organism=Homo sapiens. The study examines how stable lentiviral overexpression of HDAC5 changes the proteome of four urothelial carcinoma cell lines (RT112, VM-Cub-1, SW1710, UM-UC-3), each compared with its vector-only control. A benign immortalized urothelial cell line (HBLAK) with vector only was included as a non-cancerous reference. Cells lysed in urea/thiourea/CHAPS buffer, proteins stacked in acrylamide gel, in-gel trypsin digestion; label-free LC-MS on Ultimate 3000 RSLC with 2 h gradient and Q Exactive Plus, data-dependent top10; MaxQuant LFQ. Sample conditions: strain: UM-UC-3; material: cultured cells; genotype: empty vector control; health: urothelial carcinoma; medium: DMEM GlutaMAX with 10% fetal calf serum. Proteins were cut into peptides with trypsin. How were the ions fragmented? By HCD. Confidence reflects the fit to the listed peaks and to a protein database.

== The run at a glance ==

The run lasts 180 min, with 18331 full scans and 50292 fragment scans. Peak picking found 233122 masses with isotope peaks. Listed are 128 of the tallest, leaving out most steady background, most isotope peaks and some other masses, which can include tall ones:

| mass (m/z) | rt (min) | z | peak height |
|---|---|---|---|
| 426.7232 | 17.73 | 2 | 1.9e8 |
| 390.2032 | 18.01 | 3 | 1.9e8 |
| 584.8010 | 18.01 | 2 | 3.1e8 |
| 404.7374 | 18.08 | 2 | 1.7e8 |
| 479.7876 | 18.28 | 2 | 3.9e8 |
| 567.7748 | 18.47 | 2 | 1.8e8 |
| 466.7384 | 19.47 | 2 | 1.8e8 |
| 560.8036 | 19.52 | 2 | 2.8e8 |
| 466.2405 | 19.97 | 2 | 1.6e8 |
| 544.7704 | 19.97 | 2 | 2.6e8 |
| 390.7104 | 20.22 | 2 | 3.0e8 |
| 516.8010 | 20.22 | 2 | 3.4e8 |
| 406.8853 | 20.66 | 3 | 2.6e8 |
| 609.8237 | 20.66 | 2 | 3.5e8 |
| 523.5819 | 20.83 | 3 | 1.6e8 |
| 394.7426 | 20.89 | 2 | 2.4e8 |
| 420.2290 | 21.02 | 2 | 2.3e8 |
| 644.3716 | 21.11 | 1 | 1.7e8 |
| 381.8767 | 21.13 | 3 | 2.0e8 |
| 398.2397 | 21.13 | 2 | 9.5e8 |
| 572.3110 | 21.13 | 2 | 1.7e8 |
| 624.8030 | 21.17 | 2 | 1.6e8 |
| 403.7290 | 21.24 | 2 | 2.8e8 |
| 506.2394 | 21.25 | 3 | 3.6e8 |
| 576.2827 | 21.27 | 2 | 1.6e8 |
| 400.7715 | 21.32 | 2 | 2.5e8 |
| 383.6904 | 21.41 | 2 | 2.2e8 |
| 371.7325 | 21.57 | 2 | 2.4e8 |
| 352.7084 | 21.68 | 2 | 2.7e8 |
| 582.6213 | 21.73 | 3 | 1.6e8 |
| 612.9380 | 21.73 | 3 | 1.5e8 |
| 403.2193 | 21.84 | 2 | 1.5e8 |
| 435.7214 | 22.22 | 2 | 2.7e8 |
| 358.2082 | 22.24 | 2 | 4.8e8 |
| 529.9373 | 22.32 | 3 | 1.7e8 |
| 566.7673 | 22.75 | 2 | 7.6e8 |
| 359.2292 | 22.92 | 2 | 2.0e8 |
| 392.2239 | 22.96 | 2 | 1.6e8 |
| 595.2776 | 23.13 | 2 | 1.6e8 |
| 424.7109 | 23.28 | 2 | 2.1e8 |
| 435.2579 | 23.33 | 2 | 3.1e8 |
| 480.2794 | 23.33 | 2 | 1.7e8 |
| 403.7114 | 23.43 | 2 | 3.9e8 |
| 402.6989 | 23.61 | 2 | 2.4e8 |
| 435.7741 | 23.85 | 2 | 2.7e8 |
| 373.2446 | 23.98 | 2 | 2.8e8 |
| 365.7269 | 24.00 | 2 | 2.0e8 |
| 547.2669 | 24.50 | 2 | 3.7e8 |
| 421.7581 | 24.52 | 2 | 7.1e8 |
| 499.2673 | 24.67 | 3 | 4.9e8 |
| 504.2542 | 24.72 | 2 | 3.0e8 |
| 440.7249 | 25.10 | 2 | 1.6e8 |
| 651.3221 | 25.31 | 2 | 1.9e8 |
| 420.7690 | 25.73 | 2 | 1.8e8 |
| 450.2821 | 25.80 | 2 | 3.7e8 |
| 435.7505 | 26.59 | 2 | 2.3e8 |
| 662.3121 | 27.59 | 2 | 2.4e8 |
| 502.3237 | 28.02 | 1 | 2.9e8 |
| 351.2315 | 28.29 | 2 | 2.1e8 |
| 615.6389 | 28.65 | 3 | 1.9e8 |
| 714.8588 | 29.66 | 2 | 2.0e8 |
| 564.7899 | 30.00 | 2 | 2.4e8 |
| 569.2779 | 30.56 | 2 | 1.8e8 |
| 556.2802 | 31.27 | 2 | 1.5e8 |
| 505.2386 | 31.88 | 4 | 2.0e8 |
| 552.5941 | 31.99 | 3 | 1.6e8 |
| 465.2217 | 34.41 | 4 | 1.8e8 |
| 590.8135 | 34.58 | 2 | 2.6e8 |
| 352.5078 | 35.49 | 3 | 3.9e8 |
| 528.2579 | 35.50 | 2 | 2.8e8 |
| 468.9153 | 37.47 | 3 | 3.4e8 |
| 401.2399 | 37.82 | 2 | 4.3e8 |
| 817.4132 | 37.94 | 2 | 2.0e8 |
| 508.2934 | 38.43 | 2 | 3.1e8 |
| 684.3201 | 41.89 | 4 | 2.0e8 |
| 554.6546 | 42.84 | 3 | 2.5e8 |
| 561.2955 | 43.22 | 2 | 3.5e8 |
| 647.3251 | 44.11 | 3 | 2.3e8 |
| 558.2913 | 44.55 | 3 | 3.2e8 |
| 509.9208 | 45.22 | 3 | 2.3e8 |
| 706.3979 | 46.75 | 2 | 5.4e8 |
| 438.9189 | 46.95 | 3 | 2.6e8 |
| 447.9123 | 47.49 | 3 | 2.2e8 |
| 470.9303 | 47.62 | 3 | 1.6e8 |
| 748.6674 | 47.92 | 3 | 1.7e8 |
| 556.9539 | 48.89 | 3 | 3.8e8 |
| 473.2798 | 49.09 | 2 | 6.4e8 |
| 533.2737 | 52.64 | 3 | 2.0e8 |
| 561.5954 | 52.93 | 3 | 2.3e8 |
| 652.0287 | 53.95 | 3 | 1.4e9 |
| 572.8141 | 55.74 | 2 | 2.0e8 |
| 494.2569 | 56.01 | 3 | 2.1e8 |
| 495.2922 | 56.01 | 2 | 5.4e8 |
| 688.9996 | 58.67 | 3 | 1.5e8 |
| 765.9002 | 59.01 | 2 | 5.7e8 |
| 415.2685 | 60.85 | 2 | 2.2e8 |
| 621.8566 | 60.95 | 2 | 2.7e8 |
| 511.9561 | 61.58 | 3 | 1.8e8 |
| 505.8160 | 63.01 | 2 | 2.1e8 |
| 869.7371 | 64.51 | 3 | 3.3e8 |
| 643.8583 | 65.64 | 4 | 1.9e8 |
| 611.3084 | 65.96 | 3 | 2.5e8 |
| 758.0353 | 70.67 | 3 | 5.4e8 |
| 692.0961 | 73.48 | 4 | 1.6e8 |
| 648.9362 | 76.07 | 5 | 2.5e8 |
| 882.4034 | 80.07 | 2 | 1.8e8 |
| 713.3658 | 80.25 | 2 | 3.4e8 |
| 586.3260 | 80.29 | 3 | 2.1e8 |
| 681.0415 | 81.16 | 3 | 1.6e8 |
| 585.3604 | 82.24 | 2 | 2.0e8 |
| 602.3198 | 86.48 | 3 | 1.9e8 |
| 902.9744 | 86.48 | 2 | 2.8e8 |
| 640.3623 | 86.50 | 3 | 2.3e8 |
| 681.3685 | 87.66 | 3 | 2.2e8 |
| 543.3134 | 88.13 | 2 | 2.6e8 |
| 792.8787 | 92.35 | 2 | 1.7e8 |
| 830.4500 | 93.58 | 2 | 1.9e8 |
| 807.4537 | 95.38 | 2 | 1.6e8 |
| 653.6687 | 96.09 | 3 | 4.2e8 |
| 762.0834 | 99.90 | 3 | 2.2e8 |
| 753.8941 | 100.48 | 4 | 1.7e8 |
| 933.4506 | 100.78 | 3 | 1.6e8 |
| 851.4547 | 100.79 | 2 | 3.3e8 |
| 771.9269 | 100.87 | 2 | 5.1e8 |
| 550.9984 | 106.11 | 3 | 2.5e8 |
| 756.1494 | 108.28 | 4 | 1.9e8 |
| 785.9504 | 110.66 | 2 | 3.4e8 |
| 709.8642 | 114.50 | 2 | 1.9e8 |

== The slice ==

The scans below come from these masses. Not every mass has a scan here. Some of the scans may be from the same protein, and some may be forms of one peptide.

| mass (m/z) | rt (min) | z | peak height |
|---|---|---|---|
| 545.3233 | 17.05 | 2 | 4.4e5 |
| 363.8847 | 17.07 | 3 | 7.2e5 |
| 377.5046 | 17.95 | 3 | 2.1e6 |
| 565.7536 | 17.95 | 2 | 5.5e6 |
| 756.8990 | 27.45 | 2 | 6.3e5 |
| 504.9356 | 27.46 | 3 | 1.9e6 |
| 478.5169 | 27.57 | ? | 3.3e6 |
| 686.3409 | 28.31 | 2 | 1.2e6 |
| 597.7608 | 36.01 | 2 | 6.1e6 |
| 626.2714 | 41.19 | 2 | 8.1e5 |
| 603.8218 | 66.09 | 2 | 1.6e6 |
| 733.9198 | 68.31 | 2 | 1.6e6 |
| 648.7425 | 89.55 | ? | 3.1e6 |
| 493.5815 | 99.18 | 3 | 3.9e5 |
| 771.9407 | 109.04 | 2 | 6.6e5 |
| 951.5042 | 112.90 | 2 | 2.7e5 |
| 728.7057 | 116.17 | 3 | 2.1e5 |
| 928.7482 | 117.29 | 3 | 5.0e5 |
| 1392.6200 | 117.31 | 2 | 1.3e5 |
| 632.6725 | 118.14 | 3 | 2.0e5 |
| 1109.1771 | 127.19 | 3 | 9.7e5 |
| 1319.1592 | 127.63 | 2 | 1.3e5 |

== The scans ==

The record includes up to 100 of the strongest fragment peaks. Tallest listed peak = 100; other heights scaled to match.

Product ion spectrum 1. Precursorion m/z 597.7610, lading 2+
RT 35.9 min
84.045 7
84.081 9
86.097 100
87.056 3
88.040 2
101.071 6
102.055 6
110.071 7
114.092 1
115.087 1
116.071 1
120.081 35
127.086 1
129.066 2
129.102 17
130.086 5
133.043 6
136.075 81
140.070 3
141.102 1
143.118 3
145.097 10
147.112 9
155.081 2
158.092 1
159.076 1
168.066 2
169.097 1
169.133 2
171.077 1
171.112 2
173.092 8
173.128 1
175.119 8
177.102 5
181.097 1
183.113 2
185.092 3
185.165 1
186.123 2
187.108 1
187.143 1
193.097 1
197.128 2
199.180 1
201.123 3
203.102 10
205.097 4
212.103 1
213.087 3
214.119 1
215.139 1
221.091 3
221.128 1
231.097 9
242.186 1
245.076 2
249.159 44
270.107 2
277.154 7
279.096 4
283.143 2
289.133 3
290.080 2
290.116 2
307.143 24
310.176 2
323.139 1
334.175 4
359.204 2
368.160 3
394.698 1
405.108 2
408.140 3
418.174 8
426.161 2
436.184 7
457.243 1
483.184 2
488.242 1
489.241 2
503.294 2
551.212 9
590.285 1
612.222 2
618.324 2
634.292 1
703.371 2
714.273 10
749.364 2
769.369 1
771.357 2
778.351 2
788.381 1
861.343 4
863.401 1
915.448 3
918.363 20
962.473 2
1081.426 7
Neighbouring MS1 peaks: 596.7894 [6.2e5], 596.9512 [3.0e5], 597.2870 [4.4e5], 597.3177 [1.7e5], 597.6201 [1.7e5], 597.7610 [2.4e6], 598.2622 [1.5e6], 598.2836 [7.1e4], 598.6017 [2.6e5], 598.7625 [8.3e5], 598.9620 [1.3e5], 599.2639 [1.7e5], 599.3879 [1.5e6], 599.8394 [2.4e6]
Ranked matches: {"IYGFYDEC[+57.0215]K": 0.99}
Source protein: Serine/threonine-protein phosphatase PP1-alpha catalytic subunit (PPP1CA, P62136) (or a close relative)
Ions assigned:
Imm-L/I: 86.097
Imm-Y: 136.075
a2: 249.159
Imm-F: 120.081
y2: 307.143
y7: 918.363
y1-H2O: 129.102
y5: 714.273
Imm-K-NH3: 84.081
y4: 551.212
y1: 147.112
y3-H2O: 418.174
b2: 277.154
y8: 1081.426
Imm-E-H2O: 84.045
y3: 436.184
Imm-E: 102.055
Imm-C(cam): 133.043
int(GF-CO): 177.102
y1-NH3: 130.086
b3: 334.175
int(YD): 279.096
y6: 861.343
int(GF): 205.097
int(YGF): 368.160
y2-H2O: 289.133
int(YDE): 408.140
int(YG): 221.091
int(GFYD): 483.184
y2-NH3: 290.116
int(DE): 245.076
int(EC[+57.0215]): 290.080
int(FYD): 426.161
int(DEC[+57.0215]): 405.108
Imm-D: 88.040
int(YG-CO): 193.097

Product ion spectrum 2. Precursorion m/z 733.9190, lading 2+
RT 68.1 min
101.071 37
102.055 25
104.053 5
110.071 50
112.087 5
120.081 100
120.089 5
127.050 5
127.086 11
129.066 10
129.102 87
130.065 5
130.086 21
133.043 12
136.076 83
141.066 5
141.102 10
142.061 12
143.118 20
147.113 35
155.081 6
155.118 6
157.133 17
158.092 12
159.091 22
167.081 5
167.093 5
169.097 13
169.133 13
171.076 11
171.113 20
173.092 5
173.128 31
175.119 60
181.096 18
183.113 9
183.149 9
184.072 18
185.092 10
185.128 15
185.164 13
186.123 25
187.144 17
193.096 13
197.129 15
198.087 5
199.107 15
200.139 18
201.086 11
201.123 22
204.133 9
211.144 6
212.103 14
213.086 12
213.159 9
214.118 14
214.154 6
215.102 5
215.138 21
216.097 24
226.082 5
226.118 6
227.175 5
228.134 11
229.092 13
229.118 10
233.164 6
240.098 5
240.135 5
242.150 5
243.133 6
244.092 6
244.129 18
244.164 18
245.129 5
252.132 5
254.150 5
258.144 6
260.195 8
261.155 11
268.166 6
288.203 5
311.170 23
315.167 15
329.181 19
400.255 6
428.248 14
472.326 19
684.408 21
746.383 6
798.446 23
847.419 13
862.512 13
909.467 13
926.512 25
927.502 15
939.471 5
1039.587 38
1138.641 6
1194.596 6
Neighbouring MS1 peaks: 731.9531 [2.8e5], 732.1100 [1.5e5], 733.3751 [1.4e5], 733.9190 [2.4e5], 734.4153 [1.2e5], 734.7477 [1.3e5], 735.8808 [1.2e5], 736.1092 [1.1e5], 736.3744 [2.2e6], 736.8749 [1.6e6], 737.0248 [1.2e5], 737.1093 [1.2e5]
Ranked matches: no peptide assigned

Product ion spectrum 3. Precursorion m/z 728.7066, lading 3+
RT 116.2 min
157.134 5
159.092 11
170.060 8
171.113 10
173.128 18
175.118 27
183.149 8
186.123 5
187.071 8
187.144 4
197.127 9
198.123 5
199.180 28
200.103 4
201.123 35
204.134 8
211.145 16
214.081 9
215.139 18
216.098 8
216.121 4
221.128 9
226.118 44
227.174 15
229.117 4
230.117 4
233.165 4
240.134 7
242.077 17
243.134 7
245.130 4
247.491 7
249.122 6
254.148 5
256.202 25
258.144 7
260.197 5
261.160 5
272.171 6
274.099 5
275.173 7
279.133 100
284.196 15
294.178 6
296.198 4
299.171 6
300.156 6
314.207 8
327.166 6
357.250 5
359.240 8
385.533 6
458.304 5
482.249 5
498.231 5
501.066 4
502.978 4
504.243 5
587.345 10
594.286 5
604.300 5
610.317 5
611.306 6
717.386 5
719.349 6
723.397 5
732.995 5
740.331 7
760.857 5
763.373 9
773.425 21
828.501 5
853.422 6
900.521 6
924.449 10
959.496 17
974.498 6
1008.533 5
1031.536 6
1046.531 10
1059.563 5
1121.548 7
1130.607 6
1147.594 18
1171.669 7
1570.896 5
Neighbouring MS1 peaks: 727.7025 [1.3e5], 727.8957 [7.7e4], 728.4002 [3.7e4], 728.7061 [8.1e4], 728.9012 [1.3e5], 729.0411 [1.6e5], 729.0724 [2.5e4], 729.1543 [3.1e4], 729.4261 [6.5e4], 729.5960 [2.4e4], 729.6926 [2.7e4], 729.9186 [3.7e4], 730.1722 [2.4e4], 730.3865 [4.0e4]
Ranked matches: {"C[+39.9949]PIKEEIALTSGEWEVLAR": 0.70, "something else": 0.30}
Source protein: Dipeptidyl peptidase 9 (DPP9, Q86TI2), if the peptide is right
Ions assigned:
y1: 175.118
y6: 773.425
y10: 1147.594
y8: 959.496
int(VLA): 284.196
Imm-W: 159.092
b8: 924.449
y9: 1046.531
y5: 587.345
y3: 359.240
b6: 740.331
b10-NH3: 1121.548
y5 2+: 294.178
b7: 853.422
y4: 458.304
b4: 482.249
b11-H2O 2+: 604.300

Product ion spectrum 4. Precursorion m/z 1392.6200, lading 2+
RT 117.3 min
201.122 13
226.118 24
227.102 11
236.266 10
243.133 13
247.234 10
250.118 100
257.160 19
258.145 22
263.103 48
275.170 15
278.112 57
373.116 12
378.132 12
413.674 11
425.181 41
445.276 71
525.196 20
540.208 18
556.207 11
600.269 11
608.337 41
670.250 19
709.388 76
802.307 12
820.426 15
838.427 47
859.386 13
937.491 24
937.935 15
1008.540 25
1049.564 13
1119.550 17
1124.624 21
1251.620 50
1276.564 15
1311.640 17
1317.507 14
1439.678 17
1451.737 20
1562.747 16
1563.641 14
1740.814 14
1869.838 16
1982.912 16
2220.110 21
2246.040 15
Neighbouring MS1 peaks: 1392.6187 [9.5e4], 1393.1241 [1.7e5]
Ranked matches: {"NYFDFDLEC[+57.0215]ETVDQAVETYGLQK": 0.99}
Source protein: Clustered mitochondria protein homolog (CLUH, O75153)
Ions assigned:
a2: 250.118
y6: 709.388
y4: 445.276
b2: 278.112
y11: 1251.620
int(FD): 263.103
y7: 838.427
b3: 425.181
y5: 608.337
y9: 1008.540
y8: 937.491
y2-NH3: 258.145
int(FDFD): 525.196
y13: 1451.737
y2-H2O: 257.160
b5-NH3: 670.250
b4: 540.208
y10-NH3: 1119.550
y14-H2O: 1562.747
y17: 1982.912
y16: 1869.838
y2: 275.170
y7-H2O: 820.426
y15: 1740.814
int(LE): 243.133
int(TV): 201.122
b6: 802.307

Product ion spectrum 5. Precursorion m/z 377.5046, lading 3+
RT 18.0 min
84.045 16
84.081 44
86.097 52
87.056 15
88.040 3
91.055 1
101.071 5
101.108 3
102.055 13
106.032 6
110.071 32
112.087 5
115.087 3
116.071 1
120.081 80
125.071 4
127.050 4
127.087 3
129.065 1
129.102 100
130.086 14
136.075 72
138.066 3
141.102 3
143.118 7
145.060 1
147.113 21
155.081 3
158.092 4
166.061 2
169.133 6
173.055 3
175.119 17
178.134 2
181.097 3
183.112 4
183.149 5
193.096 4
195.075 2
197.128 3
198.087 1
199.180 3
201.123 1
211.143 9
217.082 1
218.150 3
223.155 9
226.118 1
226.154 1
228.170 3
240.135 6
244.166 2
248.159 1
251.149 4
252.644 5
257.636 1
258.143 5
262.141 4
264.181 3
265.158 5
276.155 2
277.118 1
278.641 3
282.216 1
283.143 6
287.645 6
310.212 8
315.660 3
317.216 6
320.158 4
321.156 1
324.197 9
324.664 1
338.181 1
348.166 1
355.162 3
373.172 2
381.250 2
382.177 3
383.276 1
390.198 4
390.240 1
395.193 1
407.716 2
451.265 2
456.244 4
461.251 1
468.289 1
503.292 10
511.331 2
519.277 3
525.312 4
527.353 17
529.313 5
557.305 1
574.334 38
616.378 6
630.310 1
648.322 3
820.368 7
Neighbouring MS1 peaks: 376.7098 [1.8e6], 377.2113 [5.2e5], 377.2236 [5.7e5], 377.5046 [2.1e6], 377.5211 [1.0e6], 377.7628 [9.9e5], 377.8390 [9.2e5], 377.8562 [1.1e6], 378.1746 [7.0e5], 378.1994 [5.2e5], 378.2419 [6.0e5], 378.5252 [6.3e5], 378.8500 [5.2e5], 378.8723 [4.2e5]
Ranked matches: {"FYGDEEKDK": 0.99}
Source protein: Calreticulin (CALR, P27797)
Ions assigned:
y1-H2O: 129.102
Imm-F: 120.081
Imm-Y: 136.075
Imm-K-NH3: 84.081
y1: 147.113
Imm-E-H2O: 84.045
y1-NH3: 130.086
Imm-E: 102.055
y7: 820.368
a2: 283.143
y2: 262.141
Imm-D: 88.040
y4: 519.277
y5: 648.322
y5-H2O 2+: 315.660
Imm-K: 101.108
y6 2+: 382.177
y6-H2O 2+: 373.172
y3: 390.240
y5 2+: 324.664
y5-H2O: 630.310

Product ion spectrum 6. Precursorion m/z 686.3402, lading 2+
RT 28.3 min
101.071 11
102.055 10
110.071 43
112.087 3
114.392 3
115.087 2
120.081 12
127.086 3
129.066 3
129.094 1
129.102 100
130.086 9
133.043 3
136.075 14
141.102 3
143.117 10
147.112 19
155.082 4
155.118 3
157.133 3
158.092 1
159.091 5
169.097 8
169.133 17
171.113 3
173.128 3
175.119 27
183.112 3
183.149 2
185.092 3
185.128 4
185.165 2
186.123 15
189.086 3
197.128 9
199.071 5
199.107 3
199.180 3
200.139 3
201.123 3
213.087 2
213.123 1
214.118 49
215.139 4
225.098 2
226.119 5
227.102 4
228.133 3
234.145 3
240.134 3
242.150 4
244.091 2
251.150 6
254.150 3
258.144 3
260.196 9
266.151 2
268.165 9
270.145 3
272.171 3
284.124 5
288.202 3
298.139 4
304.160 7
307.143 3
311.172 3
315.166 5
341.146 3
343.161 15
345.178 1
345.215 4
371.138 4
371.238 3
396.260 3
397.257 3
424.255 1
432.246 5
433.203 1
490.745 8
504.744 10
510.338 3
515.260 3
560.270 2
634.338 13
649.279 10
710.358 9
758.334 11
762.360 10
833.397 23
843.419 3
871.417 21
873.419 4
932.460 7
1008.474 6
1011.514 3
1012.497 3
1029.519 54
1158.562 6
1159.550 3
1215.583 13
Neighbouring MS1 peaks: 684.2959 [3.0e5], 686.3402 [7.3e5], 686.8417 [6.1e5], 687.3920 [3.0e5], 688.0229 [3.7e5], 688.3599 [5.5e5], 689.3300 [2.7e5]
Ranked matches: {"[+57.0215]-VGEPVALSEEER": 0.85, "something else": 0.15}
Source protein: Splicing factor 3B subunit 2 (SF3B2, Q13435)
Ions assigned:
a1: 129.102
y9: 1029.519
b2: 214.118
y1: 175.119
y7: 833.397
int(PV-CO): 169.133
a2: 186.123
b3: 343.161
y11: 1215.583
y6: 762.360
y5: 649.279
int(VA-CO): 143.117
Imm-E: 102.055
int(PV): 197.128
int(PVA): 268.165
y8: 932.460
y2: 304.160
y10: 1158.562
int(GEP): 284.124
a3: 315.166
int(AL): 185.128
int(EP): 227.102
int(AL-CO): 157.133
int(LS): 201.123
int(VA): 171.113
int(LS-H2O): 183.112
int(EP-CO): 199.107
y9-NH3: 1012.497
int(LS-CO): 173.128
y9-H2O: 1011.514
y9 2+: 515.260
Imm-R-NH3: 112.087
y3: 433.203
y1-NH3: 158.092

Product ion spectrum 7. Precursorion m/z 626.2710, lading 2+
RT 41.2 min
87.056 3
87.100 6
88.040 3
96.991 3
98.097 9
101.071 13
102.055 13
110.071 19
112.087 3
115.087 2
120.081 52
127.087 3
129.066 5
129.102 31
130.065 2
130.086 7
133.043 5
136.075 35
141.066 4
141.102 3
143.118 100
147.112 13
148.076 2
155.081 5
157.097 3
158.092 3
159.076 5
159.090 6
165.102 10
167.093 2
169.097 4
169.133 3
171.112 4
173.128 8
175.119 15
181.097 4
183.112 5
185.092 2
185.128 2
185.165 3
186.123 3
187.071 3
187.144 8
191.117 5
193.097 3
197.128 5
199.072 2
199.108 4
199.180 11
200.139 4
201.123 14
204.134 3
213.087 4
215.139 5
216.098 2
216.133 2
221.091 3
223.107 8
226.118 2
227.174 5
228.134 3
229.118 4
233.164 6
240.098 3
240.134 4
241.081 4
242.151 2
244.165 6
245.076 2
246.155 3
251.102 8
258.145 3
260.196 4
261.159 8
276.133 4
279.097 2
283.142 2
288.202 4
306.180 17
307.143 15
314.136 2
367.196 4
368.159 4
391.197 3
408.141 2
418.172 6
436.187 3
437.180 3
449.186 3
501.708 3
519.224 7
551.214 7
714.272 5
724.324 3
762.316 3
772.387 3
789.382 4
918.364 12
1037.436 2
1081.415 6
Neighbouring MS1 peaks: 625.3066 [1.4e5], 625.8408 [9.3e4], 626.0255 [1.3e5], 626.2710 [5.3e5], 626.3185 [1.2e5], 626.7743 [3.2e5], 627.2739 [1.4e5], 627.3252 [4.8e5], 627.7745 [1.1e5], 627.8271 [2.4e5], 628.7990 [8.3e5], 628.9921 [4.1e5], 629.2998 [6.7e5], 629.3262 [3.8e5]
Against scan 1, the neutral mass is about 57.02 Da heavier. Recurring here: scan 1's y1, y2, y3, y4, y5, y7 and y8. Shifted by that mass: scan 1's b3 to 391.197.
Ranked matches: {"[+57.0215]-IYGFYDEC[+57.0215]K": 0.75, "something else": 0.25}
Source protein: Serine/threonine-protein phosphatase PP1-alpha catalytic subunit (PPP1CA, P62136) (or a close relative), if the peptide is right
Ions assigned:
a1: 143.118
Imm-F: 120.081
Imm-Y: 136.075
y1-H2O: 129.102
a2: 306.180
y2: 307.143
y1: 147.112
Imm-E: 102.055
y7: 918.364
int(YD-CO): 251.102
y1-NH3: 130.086
y4: 551.214
y8: 1081.415
y3-H2O: 418.172
y5: 714.272
Imm-C(cam): 133.043
int(YGF): 368.159
b1: 171.112
int(YG-CO): 193.097
Imm-D: 88.040
y3: 436.187
b3: 391.197
int(YG): 221.091
int(YD): 279.097
int(YDE): 408.141
int(DE): 245.076

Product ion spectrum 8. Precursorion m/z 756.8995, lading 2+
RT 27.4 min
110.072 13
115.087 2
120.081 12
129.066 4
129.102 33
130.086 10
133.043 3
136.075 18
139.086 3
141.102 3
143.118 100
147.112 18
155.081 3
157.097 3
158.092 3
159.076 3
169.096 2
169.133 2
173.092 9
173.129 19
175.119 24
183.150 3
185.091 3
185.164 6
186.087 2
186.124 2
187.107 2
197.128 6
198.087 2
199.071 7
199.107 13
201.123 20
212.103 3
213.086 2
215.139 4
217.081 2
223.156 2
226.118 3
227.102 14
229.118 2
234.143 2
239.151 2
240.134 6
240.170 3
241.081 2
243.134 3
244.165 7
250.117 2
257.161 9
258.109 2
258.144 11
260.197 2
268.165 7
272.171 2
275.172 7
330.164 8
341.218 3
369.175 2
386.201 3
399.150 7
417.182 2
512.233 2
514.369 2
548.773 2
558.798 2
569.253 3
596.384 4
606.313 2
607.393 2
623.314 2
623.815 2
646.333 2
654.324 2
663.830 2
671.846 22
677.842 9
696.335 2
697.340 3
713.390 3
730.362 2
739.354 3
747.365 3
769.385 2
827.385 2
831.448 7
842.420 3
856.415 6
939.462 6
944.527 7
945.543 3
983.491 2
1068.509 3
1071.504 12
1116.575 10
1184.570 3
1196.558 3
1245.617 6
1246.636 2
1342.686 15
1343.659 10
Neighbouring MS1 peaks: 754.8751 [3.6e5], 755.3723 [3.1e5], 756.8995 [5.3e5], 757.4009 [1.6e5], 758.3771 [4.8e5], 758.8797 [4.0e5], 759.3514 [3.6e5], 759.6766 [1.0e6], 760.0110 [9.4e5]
Ranked matches: {"[+57.0215]-LPEGDLGKEIEQK": 0.90}
Source protein: Eukaryotic translation initiation factor 5A-1 (EIF5A, P63241) (or a close relative)
Ions assigned:
a1: 143.118
y1-H2O: 129.102
y12 2+: 671.846
y1: 147.112
y12: 1342.686
y2-NH3: 258.144
y1-NH3: 130.086
y10: 1116.575
y2-H2O: 257.161
y7: 831.448
b2: 268.165
y2: 275.172
y8: 944.527
int(PEGD): 399.150
y11: 1245.617
y3-H2O: 386.201
b5: 569.253
b7: 739.354
a2: 240.170
y11 2+ M+1: 623.815
y5: 646.333
int(PEGDL): 512.233
y11 2+: 623.314
y10 2+: 558.798

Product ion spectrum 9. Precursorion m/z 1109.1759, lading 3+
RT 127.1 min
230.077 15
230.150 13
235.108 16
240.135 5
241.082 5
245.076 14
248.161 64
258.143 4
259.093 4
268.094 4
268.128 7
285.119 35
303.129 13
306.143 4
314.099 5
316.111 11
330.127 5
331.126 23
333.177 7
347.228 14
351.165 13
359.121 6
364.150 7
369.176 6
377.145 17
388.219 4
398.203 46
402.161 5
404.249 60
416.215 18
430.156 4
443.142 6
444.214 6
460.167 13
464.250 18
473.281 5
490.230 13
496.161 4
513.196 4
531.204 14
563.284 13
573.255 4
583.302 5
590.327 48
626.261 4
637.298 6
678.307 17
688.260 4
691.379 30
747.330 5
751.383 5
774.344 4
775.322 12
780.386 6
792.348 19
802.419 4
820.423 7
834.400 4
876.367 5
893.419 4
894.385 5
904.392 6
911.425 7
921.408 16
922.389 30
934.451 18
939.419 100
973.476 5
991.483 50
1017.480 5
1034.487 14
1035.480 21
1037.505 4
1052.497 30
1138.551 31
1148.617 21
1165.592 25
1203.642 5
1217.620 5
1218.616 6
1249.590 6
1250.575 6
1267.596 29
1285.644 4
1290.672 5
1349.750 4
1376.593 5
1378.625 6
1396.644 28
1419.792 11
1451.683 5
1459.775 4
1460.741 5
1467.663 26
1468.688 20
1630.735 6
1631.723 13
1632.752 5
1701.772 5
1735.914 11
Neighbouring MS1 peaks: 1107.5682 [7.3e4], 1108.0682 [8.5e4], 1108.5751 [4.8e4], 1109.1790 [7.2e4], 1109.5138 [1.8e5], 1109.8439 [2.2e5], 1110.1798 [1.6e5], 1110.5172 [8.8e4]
Ranked matches: {"[+57.0215]-SGTIFDNFLITNDEAYAEEFGNETWGVTK": 0.70, "something else": 0.30}
Source protein: Calreticulin (CALR, P27797), if the peptide is right
Ions assigned:
b8: 939.419
y2: 248.161
y4: 404.249
y9: 991.483
y5: 590.327
b4-H2O: 398.203
b3-H2O: 285.119
y10: 1138.551
b8-NH3: 922.389
b9: 1052.497
y6: 691.379
y11: 1267.596
y12: 1396.644
y13: 1467.663
b10: 1165.592
int(TND): 331.126
b9-NH3: 1035.480
b7: 792.348
y8: 934.451
b4: 416.215
b6: 678.307
int(FDN): 377.145
b8-H2O: 921.408
int(AY): 235.108
int(DN): 230.077
int(DE): 245.076
y3: 347.228
b9-H2O: 1034.487
y2-H2O: 230.150
b5: 563.284
b3: 303.129
int(TNDE): 460.167
int(IFDN): 490.230
b7-NH3: 775.322
int(DEA): 316.111
int(EAY): 364.150
y7: 820.423
a8: 911.425
y11-NH3: 1250.575
y12-H2O: 1378.625
y14: 1630.735
b11-NH3: 1249.590
int(NDE): 359.121
y9-H2O: 973.476
int(GNET): 402.161
int(EE-H2O): 241.082
int(AEE): 330.127
y15: 1701.772
int(GVT-H2O): 240.135
int(AYA): 306.143
int(NDEA): 430.156
a4: 388.219
y7-H2O: 802.419
int(EE): 259.093
b7-H2O: 774.344
int(GVT): 258.143

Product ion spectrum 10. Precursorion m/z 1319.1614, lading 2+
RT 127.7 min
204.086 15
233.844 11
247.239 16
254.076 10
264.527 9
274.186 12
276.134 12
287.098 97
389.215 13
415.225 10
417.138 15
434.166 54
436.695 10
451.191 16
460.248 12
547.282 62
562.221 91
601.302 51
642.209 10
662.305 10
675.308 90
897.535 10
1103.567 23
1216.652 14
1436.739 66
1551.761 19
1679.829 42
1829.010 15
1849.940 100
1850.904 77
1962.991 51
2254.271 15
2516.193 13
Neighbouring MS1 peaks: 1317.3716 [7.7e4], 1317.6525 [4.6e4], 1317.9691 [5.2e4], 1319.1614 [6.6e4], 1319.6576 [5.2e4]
Ranked matches: {"[+57.0215]-NDFQLIGIQDGYLSLLQDSGEVR": 0.75, "something else": 0.25}
Source protein: Eukaryotic translation initiation factor 5A-1 (EIF5A, P63241), if the peptide is right
Ions assigned:
y17: 1849.940
b2: 287.098
b4: 562.221
b5: 675.308
y13: 1436.739
y5: 547.282
b3: 434.166
y18: 1962.991
y15: 1679.829
y10: 1103.567
y14: 1551.761
b3-NH3: 417.138
y11: 1216.652
int(FQL): 389.215
int(FQ): 276.134
y4: 460.248
y2: 274.186
y6: 662.305

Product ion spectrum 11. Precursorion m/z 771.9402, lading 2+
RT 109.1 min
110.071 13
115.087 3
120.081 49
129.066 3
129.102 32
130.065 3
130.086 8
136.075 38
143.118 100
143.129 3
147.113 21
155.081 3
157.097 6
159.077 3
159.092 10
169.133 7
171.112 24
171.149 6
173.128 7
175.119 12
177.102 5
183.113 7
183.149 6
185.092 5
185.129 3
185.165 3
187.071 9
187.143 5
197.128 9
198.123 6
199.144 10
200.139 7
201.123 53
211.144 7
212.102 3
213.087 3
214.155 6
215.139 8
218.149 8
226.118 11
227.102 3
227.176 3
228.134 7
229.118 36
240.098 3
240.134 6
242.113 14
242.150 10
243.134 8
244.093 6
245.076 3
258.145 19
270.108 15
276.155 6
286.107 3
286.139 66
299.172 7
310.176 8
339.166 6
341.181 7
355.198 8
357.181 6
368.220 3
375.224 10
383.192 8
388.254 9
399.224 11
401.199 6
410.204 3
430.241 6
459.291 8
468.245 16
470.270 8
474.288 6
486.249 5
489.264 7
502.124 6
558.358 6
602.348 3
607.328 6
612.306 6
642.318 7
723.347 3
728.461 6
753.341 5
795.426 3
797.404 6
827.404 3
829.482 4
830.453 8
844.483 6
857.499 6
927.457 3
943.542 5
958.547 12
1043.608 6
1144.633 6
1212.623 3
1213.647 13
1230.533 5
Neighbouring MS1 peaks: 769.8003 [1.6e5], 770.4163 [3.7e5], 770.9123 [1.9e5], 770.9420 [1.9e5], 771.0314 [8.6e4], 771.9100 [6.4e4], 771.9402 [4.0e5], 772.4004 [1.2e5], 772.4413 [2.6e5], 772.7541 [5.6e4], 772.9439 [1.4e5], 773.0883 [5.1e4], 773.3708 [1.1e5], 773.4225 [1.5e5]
Ranked matches: {"[+57.0215]-LDLSVTEAVVAGIAK": 0.85, "something else": 0.15}
Source protein: Trifunctional purine biosynthetic protein adenosine-3 (GART, P22102)
Ions assigned:
a1: 143.118
b2: 286.139
y2-NH3: 201.123
y1-H2O: 129.102
b1: 171.112
y1: 147.113
a2: 258.145
b4-H2O: 468.245
y10: 958.547
b3: 399.224
int(AGI): 242.150
y4: 388.254
y1-NH3: 130.086
y5: 459.291
y2: 218.149
int(VAG): 228.134
y2-H2O: 200.139
y6: 558.358
y9: 857.499
b7-H2O: 797.404
int(VTEA): 401.199
y8: 728.461
b4: 486.249

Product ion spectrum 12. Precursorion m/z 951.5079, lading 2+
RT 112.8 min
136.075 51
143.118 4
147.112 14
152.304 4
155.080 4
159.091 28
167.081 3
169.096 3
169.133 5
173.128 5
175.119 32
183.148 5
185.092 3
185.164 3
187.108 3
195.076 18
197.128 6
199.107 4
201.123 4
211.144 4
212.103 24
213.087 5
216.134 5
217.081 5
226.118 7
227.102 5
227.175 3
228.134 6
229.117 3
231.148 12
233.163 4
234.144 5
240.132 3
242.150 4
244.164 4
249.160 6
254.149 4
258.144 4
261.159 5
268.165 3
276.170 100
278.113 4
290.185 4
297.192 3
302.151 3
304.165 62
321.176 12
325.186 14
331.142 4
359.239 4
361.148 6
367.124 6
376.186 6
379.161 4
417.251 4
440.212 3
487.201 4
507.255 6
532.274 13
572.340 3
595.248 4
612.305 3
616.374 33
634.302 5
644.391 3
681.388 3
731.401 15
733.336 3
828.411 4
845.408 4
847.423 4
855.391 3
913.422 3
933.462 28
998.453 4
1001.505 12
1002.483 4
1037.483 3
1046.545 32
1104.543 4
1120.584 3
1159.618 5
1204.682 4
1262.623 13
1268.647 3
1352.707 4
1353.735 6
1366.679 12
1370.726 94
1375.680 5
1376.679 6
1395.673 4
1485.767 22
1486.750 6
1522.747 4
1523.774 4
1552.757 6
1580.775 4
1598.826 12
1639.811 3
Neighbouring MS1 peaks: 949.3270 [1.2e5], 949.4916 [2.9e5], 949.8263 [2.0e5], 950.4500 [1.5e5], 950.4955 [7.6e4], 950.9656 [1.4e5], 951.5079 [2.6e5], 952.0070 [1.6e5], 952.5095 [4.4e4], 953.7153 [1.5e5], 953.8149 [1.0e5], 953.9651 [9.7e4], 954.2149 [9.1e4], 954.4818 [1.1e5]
Ranked matches: {"[+57.0215]-VFLDPNILSDDGTVALR": 0.70, "something else": 0.30}
Source protein: Prolyl endopeptidase (PREP, P48147), if the peptide is right
Ions assigned:
a2: 276.170
y13: 1370.726
b2: 304.165
y6: 616.374
y1: 175.119
y10: 1046.545
y9: 933.462
int(PN): 212.103
y14: 1485.767
y7: 731.401
int(PNI): 325.186
b4: 532.274
y15: 1598.826
int(NI): 228.134
int(FLD): 376.186
int(DP): 213.087
y11: 1159.618
int(FL): 261.159
int(LS-CO): 173.128
int(FL-CO): 233.163
y13-H2O: 1352.707
int(LS): 201.123
int(GTV): 258.144
y3: 359.239
b3: 417.251
y8-H2O: 828.411
int(LDPN): 440.212
int(IL): 227.175
int(DP-CO): 185.092
int(LD): 229.117
int(GTV-H2O): 240.132

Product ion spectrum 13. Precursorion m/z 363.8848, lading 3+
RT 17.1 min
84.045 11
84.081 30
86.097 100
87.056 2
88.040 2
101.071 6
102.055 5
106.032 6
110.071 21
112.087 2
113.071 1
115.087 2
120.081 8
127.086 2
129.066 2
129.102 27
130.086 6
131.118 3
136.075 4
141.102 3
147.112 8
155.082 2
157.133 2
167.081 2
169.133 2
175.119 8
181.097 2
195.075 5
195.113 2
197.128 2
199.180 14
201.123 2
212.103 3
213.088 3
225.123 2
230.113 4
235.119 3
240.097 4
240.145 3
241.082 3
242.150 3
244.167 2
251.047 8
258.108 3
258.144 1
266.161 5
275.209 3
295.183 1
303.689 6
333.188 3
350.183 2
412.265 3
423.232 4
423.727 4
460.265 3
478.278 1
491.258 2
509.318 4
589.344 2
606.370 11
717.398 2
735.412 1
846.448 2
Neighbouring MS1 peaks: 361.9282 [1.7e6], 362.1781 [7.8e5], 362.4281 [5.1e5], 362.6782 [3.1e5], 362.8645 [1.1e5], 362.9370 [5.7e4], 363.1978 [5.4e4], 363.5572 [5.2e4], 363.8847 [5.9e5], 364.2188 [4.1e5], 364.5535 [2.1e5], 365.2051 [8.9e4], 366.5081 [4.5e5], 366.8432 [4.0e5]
Ranked matches: {"IIQEPPHKK": 0.99}
Source protein: Transcription elongation regulator 1 (TCERG1, O14776)
Ions assigned:
Imm-L/I: 86.097
Imm-K-NH3: 84.081
y1-H2O: 129.102
Imm-H: 110.071
a2: 199.180
y5: 606.370
Imm-E-H2O: 84.045
y1: 147.112
y5 2+: 303.689
y1-NH3: 130.086
Imm-Q: 101.071
Imm-E: 102.055
int(HK): 266.161
int(QE-CO): 230.113
y7-H2O 2+: 423.232
y4: 509.318
int(QE-H2O): 240.097
y7-NH3 2+: 423.727
int(IQ): 242.150
int(PH): 235.119
int(PPHK): 460.265
int(QE): 258.108
y2: 275.209
y3: 412.265
y5-NH3: 589.344
y6-H2O: 717.398
y7-NH3: 846.448
int(PP): 195.113
y6: 735.412

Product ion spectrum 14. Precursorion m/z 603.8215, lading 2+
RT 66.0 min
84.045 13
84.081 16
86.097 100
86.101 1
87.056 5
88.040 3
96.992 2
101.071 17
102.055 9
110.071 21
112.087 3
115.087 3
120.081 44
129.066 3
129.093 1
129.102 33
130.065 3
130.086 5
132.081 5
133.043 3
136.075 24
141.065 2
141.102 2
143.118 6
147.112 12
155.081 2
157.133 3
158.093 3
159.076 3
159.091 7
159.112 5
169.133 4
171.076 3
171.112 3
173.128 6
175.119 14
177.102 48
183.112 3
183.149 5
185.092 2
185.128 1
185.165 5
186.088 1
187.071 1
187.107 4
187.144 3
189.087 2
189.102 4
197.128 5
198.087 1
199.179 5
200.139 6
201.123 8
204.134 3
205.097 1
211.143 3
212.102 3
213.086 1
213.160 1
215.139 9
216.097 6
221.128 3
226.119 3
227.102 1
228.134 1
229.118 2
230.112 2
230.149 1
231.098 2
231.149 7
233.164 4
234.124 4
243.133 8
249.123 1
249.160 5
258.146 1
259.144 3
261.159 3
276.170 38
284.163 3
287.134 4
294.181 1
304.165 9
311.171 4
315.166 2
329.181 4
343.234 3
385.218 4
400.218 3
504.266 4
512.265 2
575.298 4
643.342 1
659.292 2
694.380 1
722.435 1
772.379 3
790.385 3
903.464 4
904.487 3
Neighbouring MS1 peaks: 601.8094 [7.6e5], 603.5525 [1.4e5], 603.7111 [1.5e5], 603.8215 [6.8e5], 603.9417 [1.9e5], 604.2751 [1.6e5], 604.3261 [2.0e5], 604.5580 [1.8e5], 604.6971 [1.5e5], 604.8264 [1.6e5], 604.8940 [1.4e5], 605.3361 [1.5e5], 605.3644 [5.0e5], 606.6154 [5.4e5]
Ranked matches: {"[+57.0215]-FVLSQAKDEL": 0.35, "something else": 0.65}
Source protein: Thioredoxin domain-containing protein 5 (TXNDC5, Q8NBS9), if the peptide is right
Ions assigned:
Imm-L/I: 86.097
a1: 177.102
Imm-F: 120.081
a2: 276.170
Imm-Q: 101.071
Imm-K-NH3: 84.081
Imm-E-H2O: 84.045
b2: 304.165
Imm-E: 102.055
y2-H2O: 243.133
y4: 504.266
int(SQA): 287.134
y8: 903.464
int(LSQ): 329.181
y5: 575.298
int(LSQ-H2O): 311.171
Imm-D: 88.040
int(LSQA): 400.218
y7-H2O: 772.379
y7: 790.385
int(AKD): 315.166
b1: 205.097

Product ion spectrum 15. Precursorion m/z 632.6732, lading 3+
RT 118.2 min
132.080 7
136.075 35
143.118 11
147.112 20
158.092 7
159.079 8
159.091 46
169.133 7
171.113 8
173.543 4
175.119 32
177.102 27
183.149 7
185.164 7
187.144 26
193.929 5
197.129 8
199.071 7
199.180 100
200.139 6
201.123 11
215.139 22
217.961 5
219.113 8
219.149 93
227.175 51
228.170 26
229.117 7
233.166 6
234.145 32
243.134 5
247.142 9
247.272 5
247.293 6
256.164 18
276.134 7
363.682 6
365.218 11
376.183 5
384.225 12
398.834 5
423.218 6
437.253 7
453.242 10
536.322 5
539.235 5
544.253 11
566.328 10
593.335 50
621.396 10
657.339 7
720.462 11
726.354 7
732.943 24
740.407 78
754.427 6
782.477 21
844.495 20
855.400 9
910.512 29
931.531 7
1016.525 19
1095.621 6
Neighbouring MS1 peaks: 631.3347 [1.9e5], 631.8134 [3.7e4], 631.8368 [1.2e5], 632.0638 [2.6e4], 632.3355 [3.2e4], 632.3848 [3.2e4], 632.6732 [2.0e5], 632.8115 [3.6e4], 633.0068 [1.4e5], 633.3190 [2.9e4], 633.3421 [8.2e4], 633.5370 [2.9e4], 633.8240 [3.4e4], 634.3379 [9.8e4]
Ranked matches: {"[+57.0215]-VVQC[+57.0215]ISELGIFGVYVR": 0.70, "something else": 0.30}
Source protein: Glutathione synthetase (GSS, P48637), if the peptide is right
Ions assigned:
y6: 740.407
y5: 593.335
Imm-Y: 136.075
y1: 175.119
y8: 910.512
a2: 228.170
b2: 256.164
b3: 384.225
b4: 544.253
b7-H2O: 855.400
y1-NH3: 158.092
b5: 657.339
b6-H2O: 726.354
y3: 437.253
y4: 536.322

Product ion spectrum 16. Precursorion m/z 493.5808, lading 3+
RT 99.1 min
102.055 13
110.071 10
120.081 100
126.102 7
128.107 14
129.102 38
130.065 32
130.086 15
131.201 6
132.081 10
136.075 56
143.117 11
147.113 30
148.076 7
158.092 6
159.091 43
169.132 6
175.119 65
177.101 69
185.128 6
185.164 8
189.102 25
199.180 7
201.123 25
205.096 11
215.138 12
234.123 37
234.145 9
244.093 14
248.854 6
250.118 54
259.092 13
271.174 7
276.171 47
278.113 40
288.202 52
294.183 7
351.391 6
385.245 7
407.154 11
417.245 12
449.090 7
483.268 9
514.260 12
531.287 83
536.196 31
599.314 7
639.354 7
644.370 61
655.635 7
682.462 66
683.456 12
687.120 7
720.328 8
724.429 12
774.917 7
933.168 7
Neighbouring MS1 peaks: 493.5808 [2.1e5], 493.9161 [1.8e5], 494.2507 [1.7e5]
Ranked matches: {"[+57.0215]-GYEEWLLNEIR": 0.70, "something else": 0.30}
Source protein: Alpha-actinin-4 (ACTN4, O43707) (or a close relative), if the peptide is right
Ions assigned:
y4: 531.287
y1: 175.119
y5: 644.370
Imm-Y: 136.075
a2: 250.118
y2: 288.202
Imm-W: 159.091
b2: 278.113
b4: 536.196
int(NE): 244.093
Imm-E: 102.055
int(EE): 259.092
y4-NH3: 514.260
y3: 417.245
b3: 407.154
y2-NH3: 271.174
y1-NH3: 158.092

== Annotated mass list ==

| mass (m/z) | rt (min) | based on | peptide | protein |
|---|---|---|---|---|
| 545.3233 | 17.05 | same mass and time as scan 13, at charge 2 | IIQEPPHKK | TCERG1 |
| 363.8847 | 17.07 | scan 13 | IIQEPPHKK | TCERG1 |
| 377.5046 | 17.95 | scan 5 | FYGDEEKDK | CALR |
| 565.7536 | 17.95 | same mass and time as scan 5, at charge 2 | FYGDEEKDK | CALR |
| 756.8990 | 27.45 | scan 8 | [+57.0215]-LPEGDLGKEIEQK | EIF5A (or a close relative) |
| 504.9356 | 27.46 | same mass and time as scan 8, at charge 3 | [+57.0215]-LPEGDLGKEIEQK | EIF5A (or a close relative) |
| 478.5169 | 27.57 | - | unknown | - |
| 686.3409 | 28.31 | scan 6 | [+57.0215]-VGEPVALSEEER | SF3B2 |
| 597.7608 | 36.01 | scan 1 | IYGFYDEC[+57.0215]K | PPP1CA (or a close relative) |
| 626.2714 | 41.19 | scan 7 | [+57.0215]-IYGFYDEC[+57.0215]K (uncertain) | PPP1CA (or a close relative), if the peptide is right |
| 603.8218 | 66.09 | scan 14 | [+57.0215]-FVLSQAKDEL (only a guess) | TXNDC5, if the peptide is right |
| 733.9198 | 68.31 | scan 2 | unknown | - |
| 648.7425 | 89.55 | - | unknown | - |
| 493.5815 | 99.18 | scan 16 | [+57.0215]-GYEEWLLNEIR (uncertain) | ACTN4 (or a close relative), if the peptide is right |
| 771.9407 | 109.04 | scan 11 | [+57.0215]-LDLSVTEAVVAGIAK | GART |
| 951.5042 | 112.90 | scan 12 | [+57.0215]-VFLDPNILSDDGTVALR (uncertain) | PREP, if the peptide is right |
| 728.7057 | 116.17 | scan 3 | C[+39.9949]PIKEEIALTSGEWEVLAR (uncertain) | DPP9, if the peptide is right |
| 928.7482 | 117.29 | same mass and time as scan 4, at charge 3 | NYFDFDLEC[+57.0215]ETVDQAVETYGLQK | CLUH |
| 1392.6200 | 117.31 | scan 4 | NYFDFDLEC[+57.0215]ETVDQAVETYGLQK | CLUH |
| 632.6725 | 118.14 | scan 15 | [+57.0215]-VVQC[+57.0215]ISELGIFGVYVR (uncertain) | GSS, if the peptide is right |
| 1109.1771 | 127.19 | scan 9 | [+57.0215]-SGTIFDNFLITNDEAYAEEFGNETWGVTK (uncertain) | CALR, if the peptide is right |
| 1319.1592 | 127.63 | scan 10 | [+57.0215]-NDFQLIGIQDGYLSLLQDSGEVR (uncertain) | EIF5A, if the peptide is right |